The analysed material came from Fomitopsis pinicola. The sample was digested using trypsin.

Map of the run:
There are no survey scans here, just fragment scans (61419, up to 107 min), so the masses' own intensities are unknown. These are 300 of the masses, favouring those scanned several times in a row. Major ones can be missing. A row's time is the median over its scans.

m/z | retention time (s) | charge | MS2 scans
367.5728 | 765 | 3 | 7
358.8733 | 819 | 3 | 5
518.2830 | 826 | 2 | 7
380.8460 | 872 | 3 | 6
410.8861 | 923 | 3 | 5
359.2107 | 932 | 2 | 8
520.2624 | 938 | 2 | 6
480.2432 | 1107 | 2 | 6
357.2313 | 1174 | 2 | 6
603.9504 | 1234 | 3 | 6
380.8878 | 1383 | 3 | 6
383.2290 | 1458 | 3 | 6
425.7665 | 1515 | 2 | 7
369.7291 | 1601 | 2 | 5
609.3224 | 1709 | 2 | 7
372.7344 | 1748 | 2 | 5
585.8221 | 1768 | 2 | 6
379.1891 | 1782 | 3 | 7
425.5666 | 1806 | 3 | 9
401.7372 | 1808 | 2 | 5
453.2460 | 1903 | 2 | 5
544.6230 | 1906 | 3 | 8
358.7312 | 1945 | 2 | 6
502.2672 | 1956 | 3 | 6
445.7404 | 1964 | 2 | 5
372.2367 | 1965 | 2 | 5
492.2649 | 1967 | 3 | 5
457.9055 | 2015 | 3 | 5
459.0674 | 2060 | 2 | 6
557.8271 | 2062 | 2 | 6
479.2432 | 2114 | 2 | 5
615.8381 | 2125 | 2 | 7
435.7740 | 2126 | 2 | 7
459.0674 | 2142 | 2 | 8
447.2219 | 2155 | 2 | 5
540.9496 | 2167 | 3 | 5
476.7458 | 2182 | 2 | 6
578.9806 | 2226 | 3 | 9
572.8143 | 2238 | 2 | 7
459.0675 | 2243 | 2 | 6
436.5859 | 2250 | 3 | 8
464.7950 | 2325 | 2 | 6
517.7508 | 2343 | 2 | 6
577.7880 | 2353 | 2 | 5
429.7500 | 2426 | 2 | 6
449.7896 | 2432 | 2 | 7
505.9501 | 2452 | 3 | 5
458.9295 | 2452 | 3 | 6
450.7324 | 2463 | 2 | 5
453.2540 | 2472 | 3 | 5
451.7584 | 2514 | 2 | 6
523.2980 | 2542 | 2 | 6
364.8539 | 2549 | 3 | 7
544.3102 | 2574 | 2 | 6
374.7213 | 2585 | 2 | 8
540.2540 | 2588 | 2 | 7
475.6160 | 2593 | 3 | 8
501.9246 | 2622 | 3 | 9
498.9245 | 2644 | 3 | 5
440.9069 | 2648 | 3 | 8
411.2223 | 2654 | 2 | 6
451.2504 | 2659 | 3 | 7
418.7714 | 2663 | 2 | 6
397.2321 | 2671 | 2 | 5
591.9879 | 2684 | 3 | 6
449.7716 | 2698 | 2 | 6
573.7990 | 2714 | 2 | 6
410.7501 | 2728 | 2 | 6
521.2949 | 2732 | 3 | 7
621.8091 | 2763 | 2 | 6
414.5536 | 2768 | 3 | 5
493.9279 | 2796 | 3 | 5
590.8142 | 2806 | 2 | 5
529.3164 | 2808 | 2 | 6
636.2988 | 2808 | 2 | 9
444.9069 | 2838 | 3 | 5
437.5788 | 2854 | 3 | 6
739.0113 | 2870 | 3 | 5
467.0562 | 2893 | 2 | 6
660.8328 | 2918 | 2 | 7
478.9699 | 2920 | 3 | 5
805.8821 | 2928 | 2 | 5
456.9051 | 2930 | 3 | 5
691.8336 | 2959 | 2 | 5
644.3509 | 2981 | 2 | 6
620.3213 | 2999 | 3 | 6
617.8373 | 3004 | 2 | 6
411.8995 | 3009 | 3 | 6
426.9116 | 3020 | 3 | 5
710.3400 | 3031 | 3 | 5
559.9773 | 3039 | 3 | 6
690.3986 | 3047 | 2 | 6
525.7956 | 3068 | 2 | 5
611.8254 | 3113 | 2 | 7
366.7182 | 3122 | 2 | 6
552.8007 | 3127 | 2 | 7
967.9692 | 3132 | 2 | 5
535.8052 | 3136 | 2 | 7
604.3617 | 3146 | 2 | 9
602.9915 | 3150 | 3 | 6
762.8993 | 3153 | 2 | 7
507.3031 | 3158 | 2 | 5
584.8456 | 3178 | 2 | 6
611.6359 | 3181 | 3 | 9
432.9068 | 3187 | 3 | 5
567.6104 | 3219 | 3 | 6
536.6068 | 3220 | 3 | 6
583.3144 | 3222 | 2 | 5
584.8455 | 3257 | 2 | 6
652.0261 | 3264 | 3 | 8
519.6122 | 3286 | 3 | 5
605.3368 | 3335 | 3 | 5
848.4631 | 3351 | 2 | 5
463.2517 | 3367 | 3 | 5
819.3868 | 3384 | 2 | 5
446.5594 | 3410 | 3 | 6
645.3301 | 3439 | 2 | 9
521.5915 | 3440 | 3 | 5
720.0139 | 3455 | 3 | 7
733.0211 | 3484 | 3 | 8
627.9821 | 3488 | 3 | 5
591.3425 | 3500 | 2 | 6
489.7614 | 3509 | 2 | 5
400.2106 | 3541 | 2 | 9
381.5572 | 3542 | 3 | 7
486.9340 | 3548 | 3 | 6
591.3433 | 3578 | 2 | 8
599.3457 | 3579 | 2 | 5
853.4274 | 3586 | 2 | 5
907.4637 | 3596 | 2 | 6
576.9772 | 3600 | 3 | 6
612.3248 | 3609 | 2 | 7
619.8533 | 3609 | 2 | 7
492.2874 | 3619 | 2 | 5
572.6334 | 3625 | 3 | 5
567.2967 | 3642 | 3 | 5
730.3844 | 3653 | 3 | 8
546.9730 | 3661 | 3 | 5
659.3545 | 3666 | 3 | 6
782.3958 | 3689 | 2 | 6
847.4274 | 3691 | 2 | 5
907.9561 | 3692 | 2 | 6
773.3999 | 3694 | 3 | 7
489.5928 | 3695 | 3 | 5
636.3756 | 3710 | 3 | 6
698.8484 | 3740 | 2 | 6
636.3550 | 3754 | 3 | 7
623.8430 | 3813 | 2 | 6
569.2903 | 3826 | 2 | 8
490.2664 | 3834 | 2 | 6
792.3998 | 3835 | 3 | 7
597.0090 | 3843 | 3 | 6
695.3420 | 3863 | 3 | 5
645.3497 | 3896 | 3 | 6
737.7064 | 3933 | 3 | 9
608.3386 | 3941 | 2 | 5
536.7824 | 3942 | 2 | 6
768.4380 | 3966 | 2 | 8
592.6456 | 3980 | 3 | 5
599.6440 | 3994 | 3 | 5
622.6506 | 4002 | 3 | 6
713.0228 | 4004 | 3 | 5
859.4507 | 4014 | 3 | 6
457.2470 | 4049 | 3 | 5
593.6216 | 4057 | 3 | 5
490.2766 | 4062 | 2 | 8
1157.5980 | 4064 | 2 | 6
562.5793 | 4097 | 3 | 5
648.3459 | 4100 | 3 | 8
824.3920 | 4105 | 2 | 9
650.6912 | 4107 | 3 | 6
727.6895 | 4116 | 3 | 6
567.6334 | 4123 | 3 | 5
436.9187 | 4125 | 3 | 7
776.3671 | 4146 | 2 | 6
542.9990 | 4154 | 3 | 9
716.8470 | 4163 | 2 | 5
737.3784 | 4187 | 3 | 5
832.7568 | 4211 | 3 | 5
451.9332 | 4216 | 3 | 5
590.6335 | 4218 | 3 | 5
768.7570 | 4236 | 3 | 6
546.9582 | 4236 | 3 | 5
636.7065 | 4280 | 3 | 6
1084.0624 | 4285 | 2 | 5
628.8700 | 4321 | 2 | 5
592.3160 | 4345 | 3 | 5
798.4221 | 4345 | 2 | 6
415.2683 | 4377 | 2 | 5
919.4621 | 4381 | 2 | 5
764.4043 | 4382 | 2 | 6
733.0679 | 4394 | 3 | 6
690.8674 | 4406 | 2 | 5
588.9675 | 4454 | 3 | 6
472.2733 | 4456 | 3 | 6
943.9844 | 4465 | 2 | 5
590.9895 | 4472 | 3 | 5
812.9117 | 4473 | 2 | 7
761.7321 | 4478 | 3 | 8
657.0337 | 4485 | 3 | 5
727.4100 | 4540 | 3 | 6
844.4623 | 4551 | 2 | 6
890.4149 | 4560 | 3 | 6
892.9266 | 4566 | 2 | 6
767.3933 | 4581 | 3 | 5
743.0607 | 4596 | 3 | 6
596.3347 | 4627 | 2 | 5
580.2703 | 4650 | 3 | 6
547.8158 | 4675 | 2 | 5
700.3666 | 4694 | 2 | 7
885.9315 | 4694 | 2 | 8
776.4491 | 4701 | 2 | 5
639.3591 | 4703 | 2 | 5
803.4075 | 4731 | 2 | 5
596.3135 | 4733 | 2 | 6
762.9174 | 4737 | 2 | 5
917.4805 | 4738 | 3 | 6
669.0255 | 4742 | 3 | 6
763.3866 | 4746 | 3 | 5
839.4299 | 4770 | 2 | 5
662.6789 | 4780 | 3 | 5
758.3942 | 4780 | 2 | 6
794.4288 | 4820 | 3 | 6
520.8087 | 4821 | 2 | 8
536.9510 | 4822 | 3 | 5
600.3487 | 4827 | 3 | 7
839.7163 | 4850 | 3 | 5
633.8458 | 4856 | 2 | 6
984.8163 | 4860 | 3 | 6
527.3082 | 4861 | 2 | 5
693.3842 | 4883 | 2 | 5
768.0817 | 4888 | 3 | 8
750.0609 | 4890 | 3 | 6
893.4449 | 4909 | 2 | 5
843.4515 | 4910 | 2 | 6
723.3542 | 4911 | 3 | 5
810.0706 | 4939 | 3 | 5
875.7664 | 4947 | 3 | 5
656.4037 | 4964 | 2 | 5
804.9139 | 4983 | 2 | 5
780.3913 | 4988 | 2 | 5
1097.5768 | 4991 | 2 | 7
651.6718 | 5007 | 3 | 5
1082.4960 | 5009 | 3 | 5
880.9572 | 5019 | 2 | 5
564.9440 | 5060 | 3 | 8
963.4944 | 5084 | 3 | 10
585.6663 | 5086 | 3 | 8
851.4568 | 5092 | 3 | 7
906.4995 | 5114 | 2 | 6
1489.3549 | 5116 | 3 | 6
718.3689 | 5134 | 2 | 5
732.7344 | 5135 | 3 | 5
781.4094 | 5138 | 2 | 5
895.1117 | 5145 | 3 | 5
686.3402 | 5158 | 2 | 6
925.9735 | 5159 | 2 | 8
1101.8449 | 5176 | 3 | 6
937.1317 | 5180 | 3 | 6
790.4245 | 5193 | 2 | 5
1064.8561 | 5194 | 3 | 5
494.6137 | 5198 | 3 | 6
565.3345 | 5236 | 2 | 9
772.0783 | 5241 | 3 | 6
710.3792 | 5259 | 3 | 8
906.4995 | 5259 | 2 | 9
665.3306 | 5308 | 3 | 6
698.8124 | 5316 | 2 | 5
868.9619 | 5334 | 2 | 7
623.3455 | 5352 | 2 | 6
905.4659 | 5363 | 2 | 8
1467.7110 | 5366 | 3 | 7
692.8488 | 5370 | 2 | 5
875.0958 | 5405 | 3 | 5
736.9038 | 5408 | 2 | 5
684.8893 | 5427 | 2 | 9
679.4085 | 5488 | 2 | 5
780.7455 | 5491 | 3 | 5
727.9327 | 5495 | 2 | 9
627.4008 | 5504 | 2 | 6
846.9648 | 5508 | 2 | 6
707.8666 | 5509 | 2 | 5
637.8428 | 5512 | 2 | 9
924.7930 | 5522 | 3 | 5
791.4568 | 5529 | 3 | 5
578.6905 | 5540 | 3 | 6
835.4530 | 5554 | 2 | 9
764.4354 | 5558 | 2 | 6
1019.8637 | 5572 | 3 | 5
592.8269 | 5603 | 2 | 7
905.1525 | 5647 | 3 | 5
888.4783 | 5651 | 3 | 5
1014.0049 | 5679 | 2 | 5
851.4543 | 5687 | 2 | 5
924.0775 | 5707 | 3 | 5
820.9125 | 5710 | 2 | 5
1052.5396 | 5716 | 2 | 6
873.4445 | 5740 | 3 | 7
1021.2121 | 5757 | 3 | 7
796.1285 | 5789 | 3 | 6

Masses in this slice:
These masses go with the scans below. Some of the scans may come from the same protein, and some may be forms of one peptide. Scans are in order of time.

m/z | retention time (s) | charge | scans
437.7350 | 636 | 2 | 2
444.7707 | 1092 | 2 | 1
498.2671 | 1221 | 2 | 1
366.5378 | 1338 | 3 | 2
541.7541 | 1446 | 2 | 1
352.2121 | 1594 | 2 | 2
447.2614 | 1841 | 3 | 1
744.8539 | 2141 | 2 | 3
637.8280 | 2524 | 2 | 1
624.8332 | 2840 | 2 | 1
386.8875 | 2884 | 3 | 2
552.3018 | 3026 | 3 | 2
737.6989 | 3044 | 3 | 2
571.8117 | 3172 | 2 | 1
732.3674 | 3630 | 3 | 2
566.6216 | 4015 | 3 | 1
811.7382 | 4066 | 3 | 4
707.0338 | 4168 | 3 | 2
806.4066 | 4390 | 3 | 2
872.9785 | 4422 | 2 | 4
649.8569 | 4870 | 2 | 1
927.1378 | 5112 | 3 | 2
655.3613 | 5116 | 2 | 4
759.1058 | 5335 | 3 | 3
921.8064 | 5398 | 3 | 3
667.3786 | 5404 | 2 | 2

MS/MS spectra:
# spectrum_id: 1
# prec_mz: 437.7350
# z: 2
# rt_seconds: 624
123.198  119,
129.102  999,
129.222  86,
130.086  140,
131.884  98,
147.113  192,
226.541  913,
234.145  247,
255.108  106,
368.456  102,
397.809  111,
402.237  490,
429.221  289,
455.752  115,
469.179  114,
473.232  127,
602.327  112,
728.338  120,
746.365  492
Annotation: 147.11 y1 +K, 234.15 y2 +S, 402.24 y4 +PA, 746.37 y8, 473.23 b5, 129.10 y1-H2O, 130.09 y1-NH3, 429.22 prec-NH3^2
Top candidate: KGSAEPASK 0.99
Protein: PWWP domain-containing protein (FOMPIDRAFT_1046002, S8EI00, Fomitopsis schrenkii)

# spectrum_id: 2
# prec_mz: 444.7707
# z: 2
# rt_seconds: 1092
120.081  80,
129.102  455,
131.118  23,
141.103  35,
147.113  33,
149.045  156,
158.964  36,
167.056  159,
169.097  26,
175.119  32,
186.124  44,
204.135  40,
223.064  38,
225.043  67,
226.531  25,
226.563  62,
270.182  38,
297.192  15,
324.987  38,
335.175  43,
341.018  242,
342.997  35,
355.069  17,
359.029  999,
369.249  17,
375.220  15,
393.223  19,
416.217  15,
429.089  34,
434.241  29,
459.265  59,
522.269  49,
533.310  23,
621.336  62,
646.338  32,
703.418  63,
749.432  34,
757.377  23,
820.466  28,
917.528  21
Annotation: 147.11 y1 +K, 204.14 y2 +G, 335.18 y3 +M, 434.24 y4 +V, 533.31 y5 +V, 703.42 y7 +GI, 186.12 b2 +GK, 129.10 y1-H2O, 169.10 b2-NH3
Top candidate: GKGIVVMGK 0.90
Protein: 60S acidic ribosomal protein P0 (FOMPIDRAFT_1025519, S8DY94, Fomitopsis schrenkii)
Probably mixed in: TKADPAKVEAFR, 3+, precursor 444.91. Ions: 175.12 y1, 393.22 y3, 416.22 b4, 522.27 y4, 621.34 y5, 749.43 y6, 820.47 y7

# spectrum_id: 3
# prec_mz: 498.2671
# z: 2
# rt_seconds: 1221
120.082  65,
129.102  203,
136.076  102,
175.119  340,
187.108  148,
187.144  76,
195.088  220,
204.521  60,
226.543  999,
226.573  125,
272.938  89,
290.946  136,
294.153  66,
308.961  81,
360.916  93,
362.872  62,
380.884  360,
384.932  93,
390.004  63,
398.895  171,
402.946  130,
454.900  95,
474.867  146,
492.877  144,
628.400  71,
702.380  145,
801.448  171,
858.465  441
Annotation: 175.12 y1 +R, 702.38 y6, 801.45 y7 +V, 858.47 y8 +G, 195.09 b2 +HG, 294.15 b3 +V
Top candidate: HGVGEVLER 0.99
Protein: DUF4243 domain-containing protein (FOMPIDRAFT_1112187, S8EM28, Fomitopsis schrenkii)

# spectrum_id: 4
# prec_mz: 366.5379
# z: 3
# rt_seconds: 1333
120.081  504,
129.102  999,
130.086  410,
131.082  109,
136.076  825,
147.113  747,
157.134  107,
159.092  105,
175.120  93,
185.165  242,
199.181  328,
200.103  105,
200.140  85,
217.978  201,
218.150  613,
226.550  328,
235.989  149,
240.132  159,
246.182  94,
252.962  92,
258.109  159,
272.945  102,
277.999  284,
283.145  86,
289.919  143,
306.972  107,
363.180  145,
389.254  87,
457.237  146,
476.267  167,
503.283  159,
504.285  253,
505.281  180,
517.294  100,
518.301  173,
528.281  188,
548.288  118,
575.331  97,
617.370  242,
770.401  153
Annotation: 147.11 y1 +K, 218.15 y2 +A, 528.28 y4 +YF, 770.40 y6 +EL, 200.10 b2 +AQ, 457.24 b4 +KE, 129.10 y1-H2O, 130.09 y1-NH3, 200.14 y2-H2O, 120.08 Imm-F, 136.08 Imm-Y
Top candidate: AQKELYFAK 0.99
Protein: 60S acidic ribosomal protein P0 (FOMPIDRAFT_1025519, S8DY94, Fomitopsis schrenkii)

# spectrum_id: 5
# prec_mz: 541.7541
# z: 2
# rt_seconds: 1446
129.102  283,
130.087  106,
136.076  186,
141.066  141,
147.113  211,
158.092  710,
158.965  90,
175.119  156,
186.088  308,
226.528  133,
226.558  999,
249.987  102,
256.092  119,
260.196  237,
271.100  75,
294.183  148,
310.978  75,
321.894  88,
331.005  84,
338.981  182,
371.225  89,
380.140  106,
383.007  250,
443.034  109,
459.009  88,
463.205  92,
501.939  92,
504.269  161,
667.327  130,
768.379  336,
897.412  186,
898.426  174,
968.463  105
Annotation: 147.11 y1 +K, 260.20 y2 +L, 504.27 y4 +DE, 667.33 y5 +Y, 768.38 y6 +T, 897.41 y7 +E, 968.46 y8 +A, 186.09 b2 +NA, 129.10 y1-H2O, 130.09 y1-NH3, 371.23 y3-H2O, 158.09 a2, 136.08 Imm-Y
Top candidate: NAETYDELK 0.99
Protein: 26S proteasome regulatory subunit RPN2 (FOMPIDRAFT_87589, S8EID3, Fomitopsis schrenkii)

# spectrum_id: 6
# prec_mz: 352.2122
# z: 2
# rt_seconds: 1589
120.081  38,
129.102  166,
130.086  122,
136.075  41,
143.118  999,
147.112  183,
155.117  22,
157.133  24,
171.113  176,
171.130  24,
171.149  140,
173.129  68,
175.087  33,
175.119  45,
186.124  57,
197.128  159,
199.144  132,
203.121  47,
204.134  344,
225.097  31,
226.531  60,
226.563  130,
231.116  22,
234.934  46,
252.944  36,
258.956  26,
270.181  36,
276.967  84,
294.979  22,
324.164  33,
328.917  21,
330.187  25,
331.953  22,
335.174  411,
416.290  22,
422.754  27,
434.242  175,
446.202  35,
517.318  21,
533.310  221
Against scan 2, the neutral mass is about 185.12 Da lighter. Shared peaks include that scan's y1, y2, y3, y4 and y5.
Annotation: 147.11 y1 +K, 204.13 y2 +G, 335.17 y3 +M, 434.24 y4 +V, 533.31 y5 +V, 171.11 b2 +GI, 270.18 b3 +V, 129.10 y1-H2O, 130.09 y1-NH3, 186.12 y2-H2O, 143.12 a2, 171.15 int(VV-CO), 199.14 int(VV), 203.12 int(VM-CO), 231.12 int(VM), 330.19 int(VVM)
Top candidate: GIVVMGK 0.80; alternatively another sequence or form 0.20
Protein: 60S acidic ribosomal protein P0 (FOMPIDRAFT_1025519, S8DY94, Fomitopsis schrenkii), if the peptide is right

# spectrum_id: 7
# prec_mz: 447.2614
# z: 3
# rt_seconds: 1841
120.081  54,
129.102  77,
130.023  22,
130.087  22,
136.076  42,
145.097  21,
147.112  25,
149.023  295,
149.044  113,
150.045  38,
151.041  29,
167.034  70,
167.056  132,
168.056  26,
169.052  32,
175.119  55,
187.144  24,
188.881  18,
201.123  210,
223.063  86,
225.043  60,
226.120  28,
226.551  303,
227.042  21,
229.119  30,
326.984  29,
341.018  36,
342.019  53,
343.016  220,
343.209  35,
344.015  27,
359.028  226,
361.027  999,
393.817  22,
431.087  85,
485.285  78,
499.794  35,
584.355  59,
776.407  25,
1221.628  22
Annotation: 175.12 y1 +R, 343.21 y3 +PA, 485.29 y5 +AA, 584.36 y6 +V, 499.79 y10^2, 229.12 b2 +DI, 201.12 a2
Top candidate: DIITANKVAAPAR 0.90
Protein: 60S acidic ribosomal protein P0 (FOMPIDRAFT_1025519, S8DY94, Fomitopsis schrenkii)

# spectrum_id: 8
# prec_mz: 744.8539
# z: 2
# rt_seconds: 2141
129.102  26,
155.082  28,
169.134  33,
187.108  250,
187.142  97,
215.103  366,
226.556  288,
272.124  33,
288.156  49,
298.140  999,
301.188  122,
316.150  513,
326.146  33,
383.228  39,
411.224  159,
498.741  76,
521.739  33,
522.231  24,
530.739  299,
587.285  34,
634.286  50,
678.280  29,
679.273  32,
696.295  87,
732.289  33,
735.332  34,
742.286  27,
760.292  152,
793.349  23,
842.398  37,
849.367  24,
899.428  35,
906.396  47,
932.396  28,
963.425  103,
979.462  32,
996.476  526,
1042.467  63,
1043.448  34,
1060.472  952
Annotation: 301.19 y3 +PGK, 634.29 y6 +GM(+15.99)E, 735.33 y7 +T, 849.37 y8 +N, 906.40 y9 +G, 963.43 y10 +G, 1060.47 y11 +P, 530.74 y11^2, 587.29 y12^2 +I, 215.10 b2 +DV, 316.15 b3 +T, 129.10 y1-H2O, 842.40 y9-CH4SO, 899.43 y10-CH4SO, 996.48 y11-CH4SO, 1043.45 y11-NH3, 498.74 y11-CH4SO^2, 521.74 y11-H2O^2, 522.23 y11-NH3^2, 298.14 b3-H2O, 411.22 b4-H2O, 1042.47 b11-NH3, 187.11 a2, 288.16 a3, 155.08 int(PG), 326.15 int(PGGN)
Top candidate: DVTIPGGNTGM(+15.99)EPGK 0.99
Protein: 60S acidic ribosomal protein P0 (FOMPIDRAFT_1025519, S8DY94, Fomitopsis schrenkii)

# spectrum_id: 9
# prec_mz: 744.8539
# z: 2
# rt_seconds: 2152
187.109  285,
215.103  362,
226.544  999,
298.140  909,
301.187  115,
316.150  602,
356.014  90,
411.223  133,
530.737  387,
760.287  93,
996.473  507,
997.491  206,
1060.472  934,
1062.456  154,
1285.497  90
Same precursor as scan 8 and at about the same time. The peaks in common include scan 8's b2, b3, y3, y11 and y11^2.
Annotation: 301.19 y3 +PGK, 1060.47 y11, 530.74 y11^2, 215.10 b2 +DV, 316.15 b3 +T, 996.47 y11-CH4SO, 298.14 b3-H2O, 411.22 b4-H2O, 187.11 a2
Top candidate: DVTIPGGNTGM(+15.99)EPGK 0.90
Protein: 60S acidic ribosomal protein P0 (FOMPIDRAFT_1025519, S8DY94, Fomitopsis schrenkii)

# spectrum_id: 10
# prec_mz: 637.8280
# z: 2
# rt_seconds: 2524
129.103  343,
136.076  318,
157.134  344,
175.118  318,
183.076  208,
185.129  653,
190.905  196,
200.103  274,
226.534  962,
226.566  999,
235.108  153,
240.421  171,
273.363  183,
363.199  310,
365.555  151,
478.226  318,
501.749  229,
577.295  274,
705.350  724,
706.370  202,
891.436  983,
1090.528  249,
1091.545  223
Annotation: 175.12 y1 +R, 363.20 y3 +TS, 478.23 y4 +D, 577.30 y5 +V, 705.35 y6 +Q, 891.44 y7 +W, 1090.53 y9 +AQ, 185.13 b2 +LA, 157.13 a2, 200.10 int(AQ)
Top candidate: LAAQWQVDTSR 0.99
Protein: DUF4243 domain-containing protein (FOMPIDRAFT_1112187, S8EM28, Fomitopsis schrenkii)

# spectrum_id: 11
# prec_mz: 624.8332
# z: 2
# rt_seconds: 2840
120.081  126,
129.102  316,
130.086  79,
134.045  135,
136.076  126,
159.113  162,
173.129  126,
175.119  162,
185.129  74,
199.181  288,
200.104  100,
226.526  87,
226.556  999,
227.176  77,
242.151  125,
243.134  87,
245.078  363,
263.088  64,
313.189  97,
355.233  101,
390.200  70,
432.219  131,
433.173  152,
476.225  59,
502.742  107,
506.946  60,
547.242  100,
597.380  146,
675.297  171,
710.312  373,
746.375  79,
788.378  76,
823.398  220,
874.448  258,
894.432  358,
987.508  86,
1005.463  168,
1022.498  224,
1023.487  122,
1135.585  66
Annotation: 175.12 y1 +R, 432.22 y3 +QE, 547.24 y4 +D, 710.31 y5 +Y, 823.40 y6 +I, 894.43 y7 +A, 1022.50 y8 +Q, 1135.59 y9 +L, 227.18 b2 +LL, 355.23 b3 +Q, 1005.46 y8-NH3, 502.74 y8-H2O^2, 199.18 a2, 313.19 int(LQA), 136.08 Imm-Y
Top candidate: LLQAIYDQER 0.99
Protein: DUF4243 domain-containing protein (FOMPIDRAFT_1112187, S8EM28, Fomitopsis schrenkii)

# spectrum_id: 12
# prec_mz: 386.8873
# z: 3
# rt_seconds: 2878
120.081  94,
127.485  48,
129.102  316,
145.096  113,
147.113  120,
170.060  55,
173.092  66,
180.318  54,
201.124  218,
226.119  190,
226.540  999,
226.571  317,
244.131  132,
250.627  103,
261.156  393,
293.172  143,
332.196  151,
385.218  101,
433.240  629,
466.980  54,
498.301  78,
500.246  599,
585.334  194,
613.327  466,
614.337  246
Annotation: 147.11 y1 +K, 261.16 y2 +N, 332.20 y3 +A, 433.24 y4 +T, 385.22 b3 +DIR, 500.25 b4 +D, 250.63 b4^2, 613.33 b5 +I, 129.10 y1-H2O, 244.13 y2-NH3, 201.12 a2, 585.33 a5, 145.10 int(TA-CO), 173.09 int(TA), 498.30 int(IRDI)
Top candidate: DIRDIITANK 0.99
Protein: 60S acidic ribosomal protein P0 (FOMPIDRAFT_1025519, S8DY94, Fomitopsis schrenkii)

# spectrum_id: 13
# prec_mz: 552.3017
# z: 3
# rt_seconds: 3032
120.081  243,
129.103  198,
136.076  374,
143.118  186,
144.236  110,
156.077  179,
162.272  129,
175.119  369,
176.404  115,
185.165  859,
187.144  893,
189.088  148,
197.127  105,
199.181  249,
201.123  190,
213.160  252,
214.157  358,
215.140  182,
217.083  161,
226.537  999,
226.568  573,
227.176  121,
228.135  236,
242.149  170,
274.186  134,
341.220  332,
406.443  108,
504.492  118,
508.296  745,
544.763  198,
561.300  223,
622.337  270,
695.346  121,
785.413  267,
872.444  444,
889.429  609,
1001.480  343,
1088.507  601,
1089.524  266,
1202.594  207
Annotation: 175.12 y1 +R, 274.19 y2 +V, 508.30 y4 +PH, 622.34 y5 +N, 785.41 y6 +Y, 872.44 y7 +S, 1001.48 y8 +E, 1088.51 y9 +S, 544.76 y9^2, 213.16 b2 +IV, 341.22 b3 +Q, 185.17 a2, 189.09 int(SE-CO), 199.18 int(LL-CO), 201.12 int(LS), 214.16 int(QL-CO), 217.08 int(SE), 227.18 int(LL), 228.14 int(VQ), 242.15 int(QL), 136.08 Imm-Y
Top candidate: IVQLLSESYNPHVR 0.99
Protein: 26S proteasome regulatory subunit RPN2 (FOMPIDRAFT_87589, S8EID3, Fomitopsis schrenkii)

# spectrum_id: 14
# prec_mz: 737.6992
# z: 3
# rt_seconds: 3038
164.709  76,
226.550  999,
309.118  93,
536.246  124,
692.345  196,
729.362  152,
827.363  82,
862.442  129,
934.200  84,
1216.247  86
Annotation: 536.25 y6, 692.35 y8 +GV, 862.44 y10 +GL
Top candidate: ESQNDVVQHGAALGLGVAGM(+15.99)GGK 0.60; alternatively another sequence or form 0.40
Protein: 26S proteasome regulatory subunit RPN2 (FOMPIDRAFT_87589, S8EID3, Fomitopsis schrenkii), if the peptide is right

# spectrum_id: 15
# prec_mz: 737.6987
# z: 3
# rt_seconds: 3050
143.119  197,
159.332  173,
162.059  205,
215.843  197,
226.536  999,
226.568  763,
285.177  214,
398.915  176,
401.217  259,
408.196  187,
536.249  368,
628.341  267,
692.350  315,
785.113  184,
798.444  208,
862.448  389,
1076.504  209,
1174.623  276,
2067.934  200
Annotation: 408.20 y4, 536.25 y6 +AG, 692.35 y8 +GV, 862.45 y10 +GL, 1174.62 y14, 401.22 y5-CH4SO, 628.34 y8-CH4SO
Top candidate: ESQNDVVQHGAALGLGVAGM(+15.99)GGK 0.60; alternatively another sequence or form 0.40
Protein: 26S proteasome regulatory subunit RPN2 (FOMPIDRAFT_87589, S8EID3, Fomitopsis schrenkii), if the peptide is right

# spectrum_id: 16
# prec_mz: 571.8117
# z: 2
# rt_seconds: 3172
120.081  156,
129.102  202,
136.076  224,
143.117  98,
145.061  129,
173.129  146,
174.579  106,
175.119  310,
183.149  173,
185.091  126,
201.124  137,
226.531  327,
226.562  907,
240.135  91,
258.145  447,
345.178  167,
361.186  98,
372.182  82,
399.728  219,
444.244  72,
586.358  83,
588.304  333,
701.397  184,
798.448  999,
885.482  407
Annotation: 175.12 y1 +R, 361.19 y3 +AD, 701.40 y6 +INL, 798.45 y7 +P, 399.73 y7^2, 885.48 y8 +S, 145.06 b2 +SG, 258.15 b3 +L, 345.18 b4 +S, 240.14 b3-H2O, 173.13 int(LS-CO), 185.09 int(SP), 201.12 int(LS)
Top candidate: SGLSPINLADR 0.99
Protein: DUF4243 domain-containing protein (FOMPIDRAFT_1112187, S8EM28, Fomitopsis schrenkii)

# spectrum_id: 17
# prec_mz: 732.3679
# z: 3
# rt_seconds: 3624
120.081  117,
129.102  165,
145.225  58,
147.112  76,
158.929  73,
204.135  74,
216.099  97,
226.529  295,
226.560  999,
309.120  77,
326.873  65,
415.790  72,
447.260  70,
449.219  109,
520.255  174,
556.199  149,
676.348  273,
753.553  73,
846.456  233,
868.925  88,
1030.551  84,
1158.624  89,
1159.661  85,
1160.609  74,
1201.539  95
Annotation: 147.11 y1 +K, 204.14 y2 +G, 449.22 y5 +GMG, 520.26 y6 +A, 676.35 y8 +GV, 846.46 y10 +GL, 1030.55 y12 +AL, 1158.62 y14 +GA, 129.10 y1-H2O, 556.20 b5-H2O
Top candidate: ESQNDVVQHGAALGLGVAGMGGK 0.90
Protein: 26S proteasome regulatory subunit RPN2 (FOMPIDRAFT_87589, S8EID3, Fomitopsis schrenkii)

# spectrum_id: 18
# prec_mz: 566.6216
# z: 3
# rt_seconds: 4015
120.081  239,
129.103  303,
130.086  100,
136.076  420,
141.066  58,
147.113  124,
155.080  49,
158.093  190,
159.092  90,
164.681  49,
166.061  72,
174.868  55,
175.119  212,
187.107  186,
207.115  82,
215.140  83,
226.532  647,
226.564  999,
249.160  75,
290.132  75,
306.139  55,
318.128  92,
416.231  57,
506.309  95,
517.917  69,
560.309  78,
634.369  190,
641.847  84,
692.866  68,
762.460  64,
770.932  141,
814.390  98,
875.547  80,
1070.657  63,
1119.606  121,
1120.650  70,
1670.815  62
Relative to scan 5, the neutral mass is about 615.35 Da heavier. Shifted by that mass: that scan's y1 to 762.46 (y6 here), y2 to 875.55 (y7 here), y4 to 1119.61 (y9 here).
Annotation: 175.12 y1 +R, 506.31 y4 +ALF, 634.37 y5 +Q, 762.46 y6 +K, 875.55 y7 +L, 1119.61 y9 +DE, 560.31 y9^2, 641.85 y10^2 +Y, 158.09 a2, 120.08 Imm-F, 136.08 Imm-Y
Top candidate: NAETYDELKQALFR 0.99
Protein: 26S proteasome regulatory subunit RPN2 (FOMPIDRAFT_87589, S8EID3, Fomitopsis schrenkii)

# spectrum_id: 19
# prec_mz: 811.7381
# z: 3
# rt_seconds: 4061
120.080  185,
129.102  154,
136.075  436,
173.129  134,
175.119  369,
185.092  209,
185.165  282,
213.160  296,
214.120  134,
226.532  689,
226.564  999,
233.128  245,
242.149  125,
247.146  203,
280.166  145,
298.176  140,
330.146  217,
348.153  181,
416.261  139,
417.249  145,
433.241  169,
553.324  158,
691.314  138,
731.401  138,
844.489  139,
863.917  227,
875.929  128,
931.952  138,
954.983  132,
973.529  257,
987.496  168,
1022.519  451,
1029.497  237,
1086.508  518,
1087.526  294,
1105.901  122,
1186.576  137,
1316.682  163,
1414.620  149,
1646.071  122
Annotation: 175.12 y1 +R, 416.26 y3 +QI, 553.32 y4 +H, 1029.50 y8, 1086.51 y9 +G, 863.92 y15^2, 348.15 b3 +YPS, 330.15 b3-H2O, 233.13 a2, 280.17 int(PSI-H2O), 298.18 int(PSI), 120.08 Imm-F, 136.08 Imm-Y
Top candidate: YPSIFVVNVDNVGSNQM(+15.99)HQIR 0.90
Protein: 60S acidic ribosomal protein P0 (FOMPIDRAFT_1025519, S8DY94, Fomitopsis schrenkii)

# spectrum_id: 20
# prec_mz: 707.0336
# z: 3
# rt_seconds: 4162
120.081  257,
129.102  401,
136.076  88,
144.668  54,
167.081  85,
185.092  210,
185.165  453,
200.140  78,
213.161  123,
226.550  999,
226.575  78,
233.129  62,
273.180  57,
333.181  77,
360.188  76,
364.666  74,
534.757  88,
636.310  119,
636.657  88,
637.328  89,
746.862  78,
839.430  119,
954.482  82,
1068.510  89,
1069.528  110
Annotation: -
Top candidate: unknown

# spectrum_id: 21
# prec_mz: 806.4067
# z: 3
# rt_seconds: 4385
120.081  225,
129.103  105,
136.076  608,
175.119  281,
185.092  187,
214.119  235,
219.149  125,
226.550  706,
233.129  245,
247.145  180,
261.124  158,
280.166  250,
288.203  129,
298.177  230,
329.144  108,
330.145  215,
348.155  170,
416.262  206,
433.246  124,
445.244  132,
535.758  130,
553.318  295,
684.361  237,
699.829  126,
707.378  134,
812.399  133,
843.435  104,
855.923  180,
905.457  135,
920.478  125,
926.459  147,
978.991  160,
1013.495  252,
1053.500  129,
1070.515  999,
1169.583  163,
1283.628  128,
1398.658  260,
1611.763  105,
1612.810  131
Against scan 19, the neutral mass is about 15.99 Da lighter. Shared peaks include scan 19's b3, y1, y3 and y4. Shifted by that mass, divided by the ion's charge: scan 19's y8 to 1013.50, y9 to 1070.52, y15^2 to 855.92.
Annotation: 175.12 y1 +R, 288.20 y2 +I, 416.26 y3 +Q, 553.32 y4 +H, 684.36 y5 +M, 926.46 y7 +NQ, 1013.50 y8 +S, 1070.52 y9 +G, 535.76 y9^2, 1169.58 y10 +V, 1283.63 y11 +N, 1398.66 y12 +D, 699.83 y12^2, 1611.76 y14 +NV, 855.92 y15^2 +V, 905.46 y16^2 +V, 978.99 y17^2 +F, 261.12 b2 +YP, 348.16 b3 +S, 707.38 b6 +IFV, 920.48 b8 +VN, 1053.50 y9-NH3, 330.15 b3-H2O, 233.13 a2, 185.09 int(PS), 214.12 int(VN), 219.15 int(FV-CO), 247.15 int(FV), 280.17 int(PSI-H2O), 298.18 int(PSI), 329.14 int(NVD), 445.24 int(PSIF), 120.08 Imm-F, 136.08 Imm-Y
Top candidate: YPSIFVVNVDNVGSNQMHQIR 0.99
Protein: 60S acidic ribosomal protein P0 (FOMPIDRAFT_1025519, S8DY94, Fomitopsis schrenkii)

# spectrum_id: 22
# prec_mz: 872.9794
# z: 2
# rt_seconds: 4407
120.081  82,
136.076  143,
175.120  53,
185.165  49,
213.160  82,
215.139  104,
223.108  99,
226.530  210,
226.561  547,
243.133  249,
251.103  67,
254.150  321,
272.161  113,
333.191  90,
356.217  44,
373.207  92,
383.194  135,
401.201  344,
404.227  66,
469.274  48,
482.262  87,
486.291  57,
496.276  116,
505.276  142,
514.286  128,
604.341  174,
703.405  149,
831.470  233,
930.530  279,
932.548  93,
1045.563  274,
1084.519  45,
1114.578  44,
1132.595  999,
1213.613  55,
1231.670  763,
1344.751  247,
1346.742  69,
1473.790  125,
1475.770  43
Annotation: 175.12 y1 +R, 333.19 y3 +GT, 404.23 y4 +A, 505.28 y5 +T, 604.34 y6 +V, 703.41 y7 +V, 831.47 y8 +Q, 930.53 y9 +V, 1045.56 y10 +D, 1132.60 y11 +S, 1231.67 y12 +V, 1344.75 y13 +I, 1473.79 y14 +E, 272.16 b3 +GTI, 401.20 b4 +E, 514.29 b5 +I, 1114.58 y11-H2O, 254.15 b3-H2O, 383.19 b4-H2O, 496.28 b5-H2O, 373.21 a4, 486.29 a5, 185.17 int(IV-CO), 213.16 int(IV), 215.14 int(TI), 243.13 int(IE), 356.22 int(IEI)
Top candidate: GTIEIVSDVQVVTAGTR 0.99
Protein: 60S acidic ribosomal protein P0 (FOMPIDRAFT_1025519, S8DY94, Fomitopsis schrenkii)

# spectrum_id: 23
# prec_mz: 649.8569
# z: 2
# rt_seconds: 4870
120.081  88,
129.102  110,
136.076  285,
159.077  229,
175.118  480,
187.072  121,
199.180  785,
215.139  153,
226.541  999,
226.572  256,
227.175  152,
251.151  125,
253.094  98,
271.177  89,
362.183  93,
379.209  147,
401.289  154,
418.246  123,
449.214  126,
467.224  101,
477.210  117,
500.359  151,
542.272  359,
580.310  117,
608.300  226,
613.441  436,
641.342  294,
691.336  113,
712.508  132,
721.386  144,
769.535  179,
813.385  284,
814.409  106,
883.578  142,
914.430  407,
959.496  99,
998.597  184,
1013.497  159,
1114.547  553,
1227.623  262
Annotation: 175.12 y1 +R, 401.29 y3 +LL, 500.36 y4 +V, 613.44 y5 +L, 712.51 y6 +V, 769.54 y7 +G, 883.58 y8 +N, 998.60 y9 +D, 187.07 b2 +DA, 271.18 y2-NH3, 159.08 a2, 641.34 prec-NH3^2
Top candidate: DANDNGVLVLLR 0.99
Protein: DUF4243 domain-containing protein (FOMPIDRAFT_1112187, S8EM28, Fomitopsis schrenkii)

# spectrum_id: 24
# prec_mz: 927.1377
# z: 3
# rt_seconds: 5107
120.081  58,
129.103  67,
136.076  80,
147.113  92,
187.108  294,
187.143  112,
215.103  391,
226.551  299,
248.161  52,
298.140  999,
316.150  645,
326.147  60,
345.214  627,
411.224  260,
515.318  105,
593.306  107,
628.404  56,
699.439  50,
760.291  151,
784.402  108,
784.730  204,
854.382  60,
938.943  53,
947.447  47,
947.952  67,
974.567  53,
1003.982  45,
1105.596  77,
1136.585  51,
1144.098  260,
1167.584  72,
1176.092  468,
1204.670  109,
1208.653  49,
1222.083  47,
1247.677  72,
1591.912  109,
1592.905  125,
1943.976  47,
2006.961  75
Against scan 8, this peptide measures about 1290.70 Da heavier. The peaks in common include scan 8's b2 and b3. Shifted by that mass, divided by the ion's charge: that scan's y11^2 to 1176.09 (y23^2 here).
Annotation: 147.11 y1 +K, 248.16 y2 +T, 345.21 y3 +P, 515.32 y5 +GI, 628.40 y6 +L, 699.44 y7 +A, 974.57 y9 +FQ, 1176.09 y23^2, 215.10 b2 +DV, 316.15 b3 +T, 129.10 y1-H2O, 1167.58 y23-NH3^2, 298.14 b3-H2O, 411.22 b4-H2O, 187.11 a2, 326.15 int(PGGN), 120.08 Imm-F
Top candidate: DVTIPGGNTGM(+15.99)EPGKTSFFQALGIPTK 0.90
Protein: 60S acidic ribosomal protein P0 (FOMPIDRAFT_1025519, S8DY94, Fomitopsis schrenkii)

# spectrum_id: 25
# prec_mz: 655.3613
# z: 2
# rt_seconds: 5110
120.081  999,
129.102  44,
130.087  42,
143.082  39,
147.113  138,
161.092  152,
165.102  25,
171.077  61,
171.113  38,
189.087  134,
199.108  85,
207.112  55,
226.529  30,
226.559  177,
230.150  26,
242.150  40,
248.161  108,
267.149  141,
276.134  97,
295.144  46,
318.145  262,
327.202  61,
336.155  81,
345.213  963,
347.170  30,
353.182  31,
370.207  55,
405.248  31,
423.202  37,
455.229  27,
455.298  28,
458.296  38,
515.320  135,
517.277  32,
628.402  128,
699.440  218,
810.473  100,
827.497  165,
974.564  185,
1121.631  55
Against scan 24, this peptide measures about 1469.68 Da lighter. The peaks in common include that scan's y1, y2, y3, y5, y6, y7 and y9.
Annotation: 147.11 y1 +K, 248.16 y2 +T, 345.21 y3 +P, 458.30 y4 +I, 515.32 y5 +G, 628.40 y6 +L, 699.44 y7 +A, 827.50 y8 +Q, 974.56 y9 +F, 1121.63 y10 +F, 189.09 b2 +TS, 336.16 b3 +F, 129.10 y1-H2O, 130.09 y1-NH3, 230.15 y2-H2O, 327.20 y3-H2O, 810.47 y8-NH3, 405.25 y8-H2O^2, 171.08 b2-H2O, 318.15 b3-H2O, 161.09 a2, 171.11 int(LG), 199.11 int(PT), 242.15 int(ALG), 267.15 int(FF-CO), 276.13 int(FQ), 295.14 int(FF), 347.17 int(FQA), 370.21 int(QALG), 423.20 int(FFQ), 120.08 Imm-F
Top candidate: TSFFQALGIPTK 0.99
Protein: 60S acidic ribosomal protein P0 (FOMPIDRAFT_1025519, S8DY94, Fomitopsis schrenkii)

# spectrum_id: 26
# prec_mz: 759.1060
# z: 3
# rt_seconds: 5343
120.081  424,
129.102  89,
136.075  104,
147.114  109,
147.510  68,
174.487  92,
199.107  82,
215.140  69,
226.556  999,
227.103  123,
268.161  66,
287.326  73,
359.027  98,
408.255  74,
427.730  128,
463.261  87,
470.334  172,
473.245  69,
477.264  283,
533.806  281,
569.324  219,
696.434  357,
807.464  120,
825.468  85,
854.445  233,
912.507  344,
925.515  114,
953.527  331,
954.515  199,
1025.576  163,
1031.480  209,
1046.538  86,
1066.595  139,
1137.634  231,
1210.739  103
Annotation: 147.11 y1 +K, 470.33 y4 +PLL, 696.43 y6 +PE, 825.47 y7 +E, 912.51 y8 +S, 1025.58 y9 +L, 854.45 b9, 427.73 b9^2, 953.53 b10 +V, 477.26 b10^2, 1066.60 b11 +L, 533.81 b11^2, 1137.63 b12 +A, 569.32 b12^2, 129.10 y1-H2O, 807.46 y7-H2O, 120.08 b2-NH3^2, 199.11 int(EP-CO), 227.10 int(EP)
Top candidate: VRPQSSAAGVLALLSEPEPLLK 0.90
Protein: 26S proteasome regulatory subunit RPN2 (FOMPIDRAFT_87589, S8EID3, Fomitopsis schrenkii)

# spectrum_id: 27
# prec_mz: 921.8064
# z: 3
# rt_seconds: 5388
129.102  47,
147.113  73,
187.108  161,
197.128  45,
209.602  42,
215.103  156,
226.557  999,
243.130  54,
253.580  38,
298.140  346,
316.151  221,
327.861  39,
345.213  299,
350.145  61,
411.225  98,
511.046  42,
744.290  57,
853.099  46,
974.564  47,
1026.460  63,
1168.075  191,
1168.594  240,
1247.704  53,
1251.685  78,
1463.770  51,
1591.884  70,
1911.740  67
Compared with scan 24, this peptide measures about 15.99 Da lighter. The peaks in common include that scan's b2, b3, y1, y3 and y9. Moved by the same mass, divided by the ion's charge: that scan's y23^2 to 1168.08.
Annotation: 147.11 y1 +K, 345.21 y3 +PT, 974.56 y9, 1591.88 y15, 1168.08 y23^2, 215.10 b2 +DV, 316.15 b3 +T, 129.10 y1-H2O, 298.14 b3-H2O, 411.23 b4-H2O, 1026.46 b11-NH3, 187.11 a2
Top candidate: DVTIPGGNTGMEPGKTSFFQALGIPTK 0.90
Protein: 60S acidic ribosomal protein P0 (FOMPIDRAFT_1025519, S8DY94, Fomitopsis schrenkii)

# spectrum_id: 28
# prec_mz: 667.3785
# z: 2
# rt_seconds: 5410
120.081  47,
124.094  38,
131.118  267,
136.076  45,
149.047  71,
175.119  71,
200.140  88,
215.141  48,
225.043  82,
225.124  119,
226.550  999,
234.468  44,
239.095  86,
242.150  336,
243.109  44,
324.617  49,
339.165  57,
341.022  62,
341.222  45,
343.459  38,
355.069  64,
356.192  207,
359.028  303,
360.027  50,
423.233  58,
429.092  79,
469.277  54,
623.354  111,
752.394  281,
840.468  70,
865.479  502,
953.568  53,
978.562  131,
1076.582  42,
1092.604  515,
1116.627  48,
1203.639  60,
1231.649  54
Annotation: 175.12 y1 +R, 423.23 y3 +FT, 623.35 y5 +SI, 752.39 y6 +E, 865.48 y7 +I, 978.56 y8 +I, 1092.60 y9 +N, 242.15 b2 +LQ, 356.19 b3 +N, 469.28 b4 +I, 1203.64 y10-NH3, 225.12 b2-NH3, 339.17 b3-NH3, 243.11 int(QN), 120.08 Imm-F
Top candidate: LQNIIESIFTR 0.99
Protein: 26S proteasome regulatory subunit RPN2 (FOMPIDRAFT_87589, S8EID3, Fomitopsis schrenkii)

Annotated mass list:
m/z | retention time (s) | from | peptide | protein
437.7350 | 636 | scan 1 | KGSAEPASK | PWWP domain-containing protein (S8EI00)
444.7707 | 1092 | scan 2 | GKGIVVMGK | 60S acidic ribosomal protein P0 (S8DY94)
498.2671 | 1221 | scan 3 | HGVGEVLER | DUF4243 domain-containing protein (S8EM28)
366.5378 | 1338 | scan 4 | AQKELYFAK | 60S acidic ribosomal protein P0 (S8DY94)
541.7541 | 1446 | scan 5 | NAETYDELK | 26S proteasome regulatory subunit RPN2 (S8EID3)
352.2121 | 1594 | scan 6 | GIVVMGK (uncertain) | 60S acidic ribosomal protein P0 (S8DY94), if the peptide is right
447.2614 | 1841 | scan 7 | DIITANKVAAPAR | 60S acidic ribosomal protein P0 (S8DY94)
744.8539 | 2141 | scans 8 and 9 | DVTIPGGNTGM(+15.99)EPGK | 60S acidic ribosomal protein P0 (S8DY94)
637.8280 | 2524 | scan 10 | LAAQWQVDTSR | DUF4243 domain-containing protein (S8EM28)
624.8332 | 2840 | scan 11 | LLQAIYDQER | DUF4243 domain-containing protein (S8EM28)
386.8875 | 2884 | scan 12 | DIRDIITANK | 60S acidic ribosomal protein P0 (S8DY94)
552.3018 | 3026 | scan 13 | IVQLLSESYNPHVR | 26S proteasome regulatory subunit RPN2 (S8EID3)
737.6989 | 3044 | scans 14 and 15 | ESQNDVVQHGAALGLGVAGM(+15.99)GGK (uncertain) | 26S proteasome regulatory subunit RPN2 (S8EID3), if the peptide is right
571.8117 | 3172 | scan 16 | SGLSPINLADR | DUF4243 domain-containing protein (S8EM28)
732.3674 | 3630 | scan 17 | ESQNDVVQHGAALGLGVAGMGGK | 26S proteasome regulatory subunit RPN2 (S8EID3)
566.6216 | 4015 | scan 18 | NAETYDELKQALFR | 26S proteasome regulatory subunit RPN2 (S8EID3)
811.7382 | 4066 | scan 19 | YPSIFVVNVDNVGSNQM(+15.99)HQIR | 60S acidic ribosomal protein P0 (S8DY94)
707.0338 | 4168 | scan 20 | not assigned | -
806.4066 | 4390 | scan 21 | YPSIFVVNVDNVGSNQMHQIR | 60S acidic ribosomal protein P0 (S8DY94)
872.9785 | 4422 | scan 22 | GTIEIVSDVQVVTAGTR | 60S acidic ribosomal protein P0 (S8DY94)
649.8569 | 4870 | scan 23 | DANDNGVLVLLR | DUF4243 domain-containing protein (S8EM28)
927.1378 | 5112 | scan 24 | DVTIPGGNTGM(+15.99)EPGKTSFFQALGIPTK | 60S acidic ribosomal protein P0 (S8DY94)
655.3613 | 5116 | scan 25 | TSFFQALGIPTK | 60S acidic ribosomal protein P0 (S8DY94)
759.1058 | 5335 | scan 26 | VRPQSSAAGVLALLSEPEPLLK | 26S proteasome regulatory subunit RPN2 (S8EID3)
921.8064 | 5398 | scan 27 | DVTIPGGNTGMEPGKTSFFQALGIPTK | 60S acidic ribosomal protein P0 (S8DY94)
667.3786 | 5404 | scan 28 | LQNIIESIFTR | 26S proteasome regulatory subunit RPN2 (S8EID3)

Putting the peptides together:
- Scans 2, 4, 7, 8, 9, 12, 19, 21, 22, 24, 25 and 27: 9 peptides of 60S acidic ribosomal protein P0 (FOMPIDRAFT_1025519, S8DY94, Fomitopsis schrenkii). These scans cover residues 6-14, 22-42, 47-55, 95-110, 118-144 and 148-164 of its 315 residues. Scan 6 may belong here too.
- Scans 3, 10, 11, 16 and 23: 5 peptides of DUF4243 domain-containing protein (FOMPIDRAFT_1112187, S8EM28, Fomitopsis schrenkii). These scans cover residues 67-87, 128-136, 142-153 and 270-280 of its 498 residues.
- Scans 5, 13, 17, 18, 26 and 28: 6 peptides of 26S proteasome regulatory subunit RPN2 (FOMPIDRAFT_87589, S8EID3, Fomitopsis schrenkii). These scans cover residues 2-23, 135-145, 443-479 and 618-631 of its 1001 residues. Scans 14 and 15 may belong here too.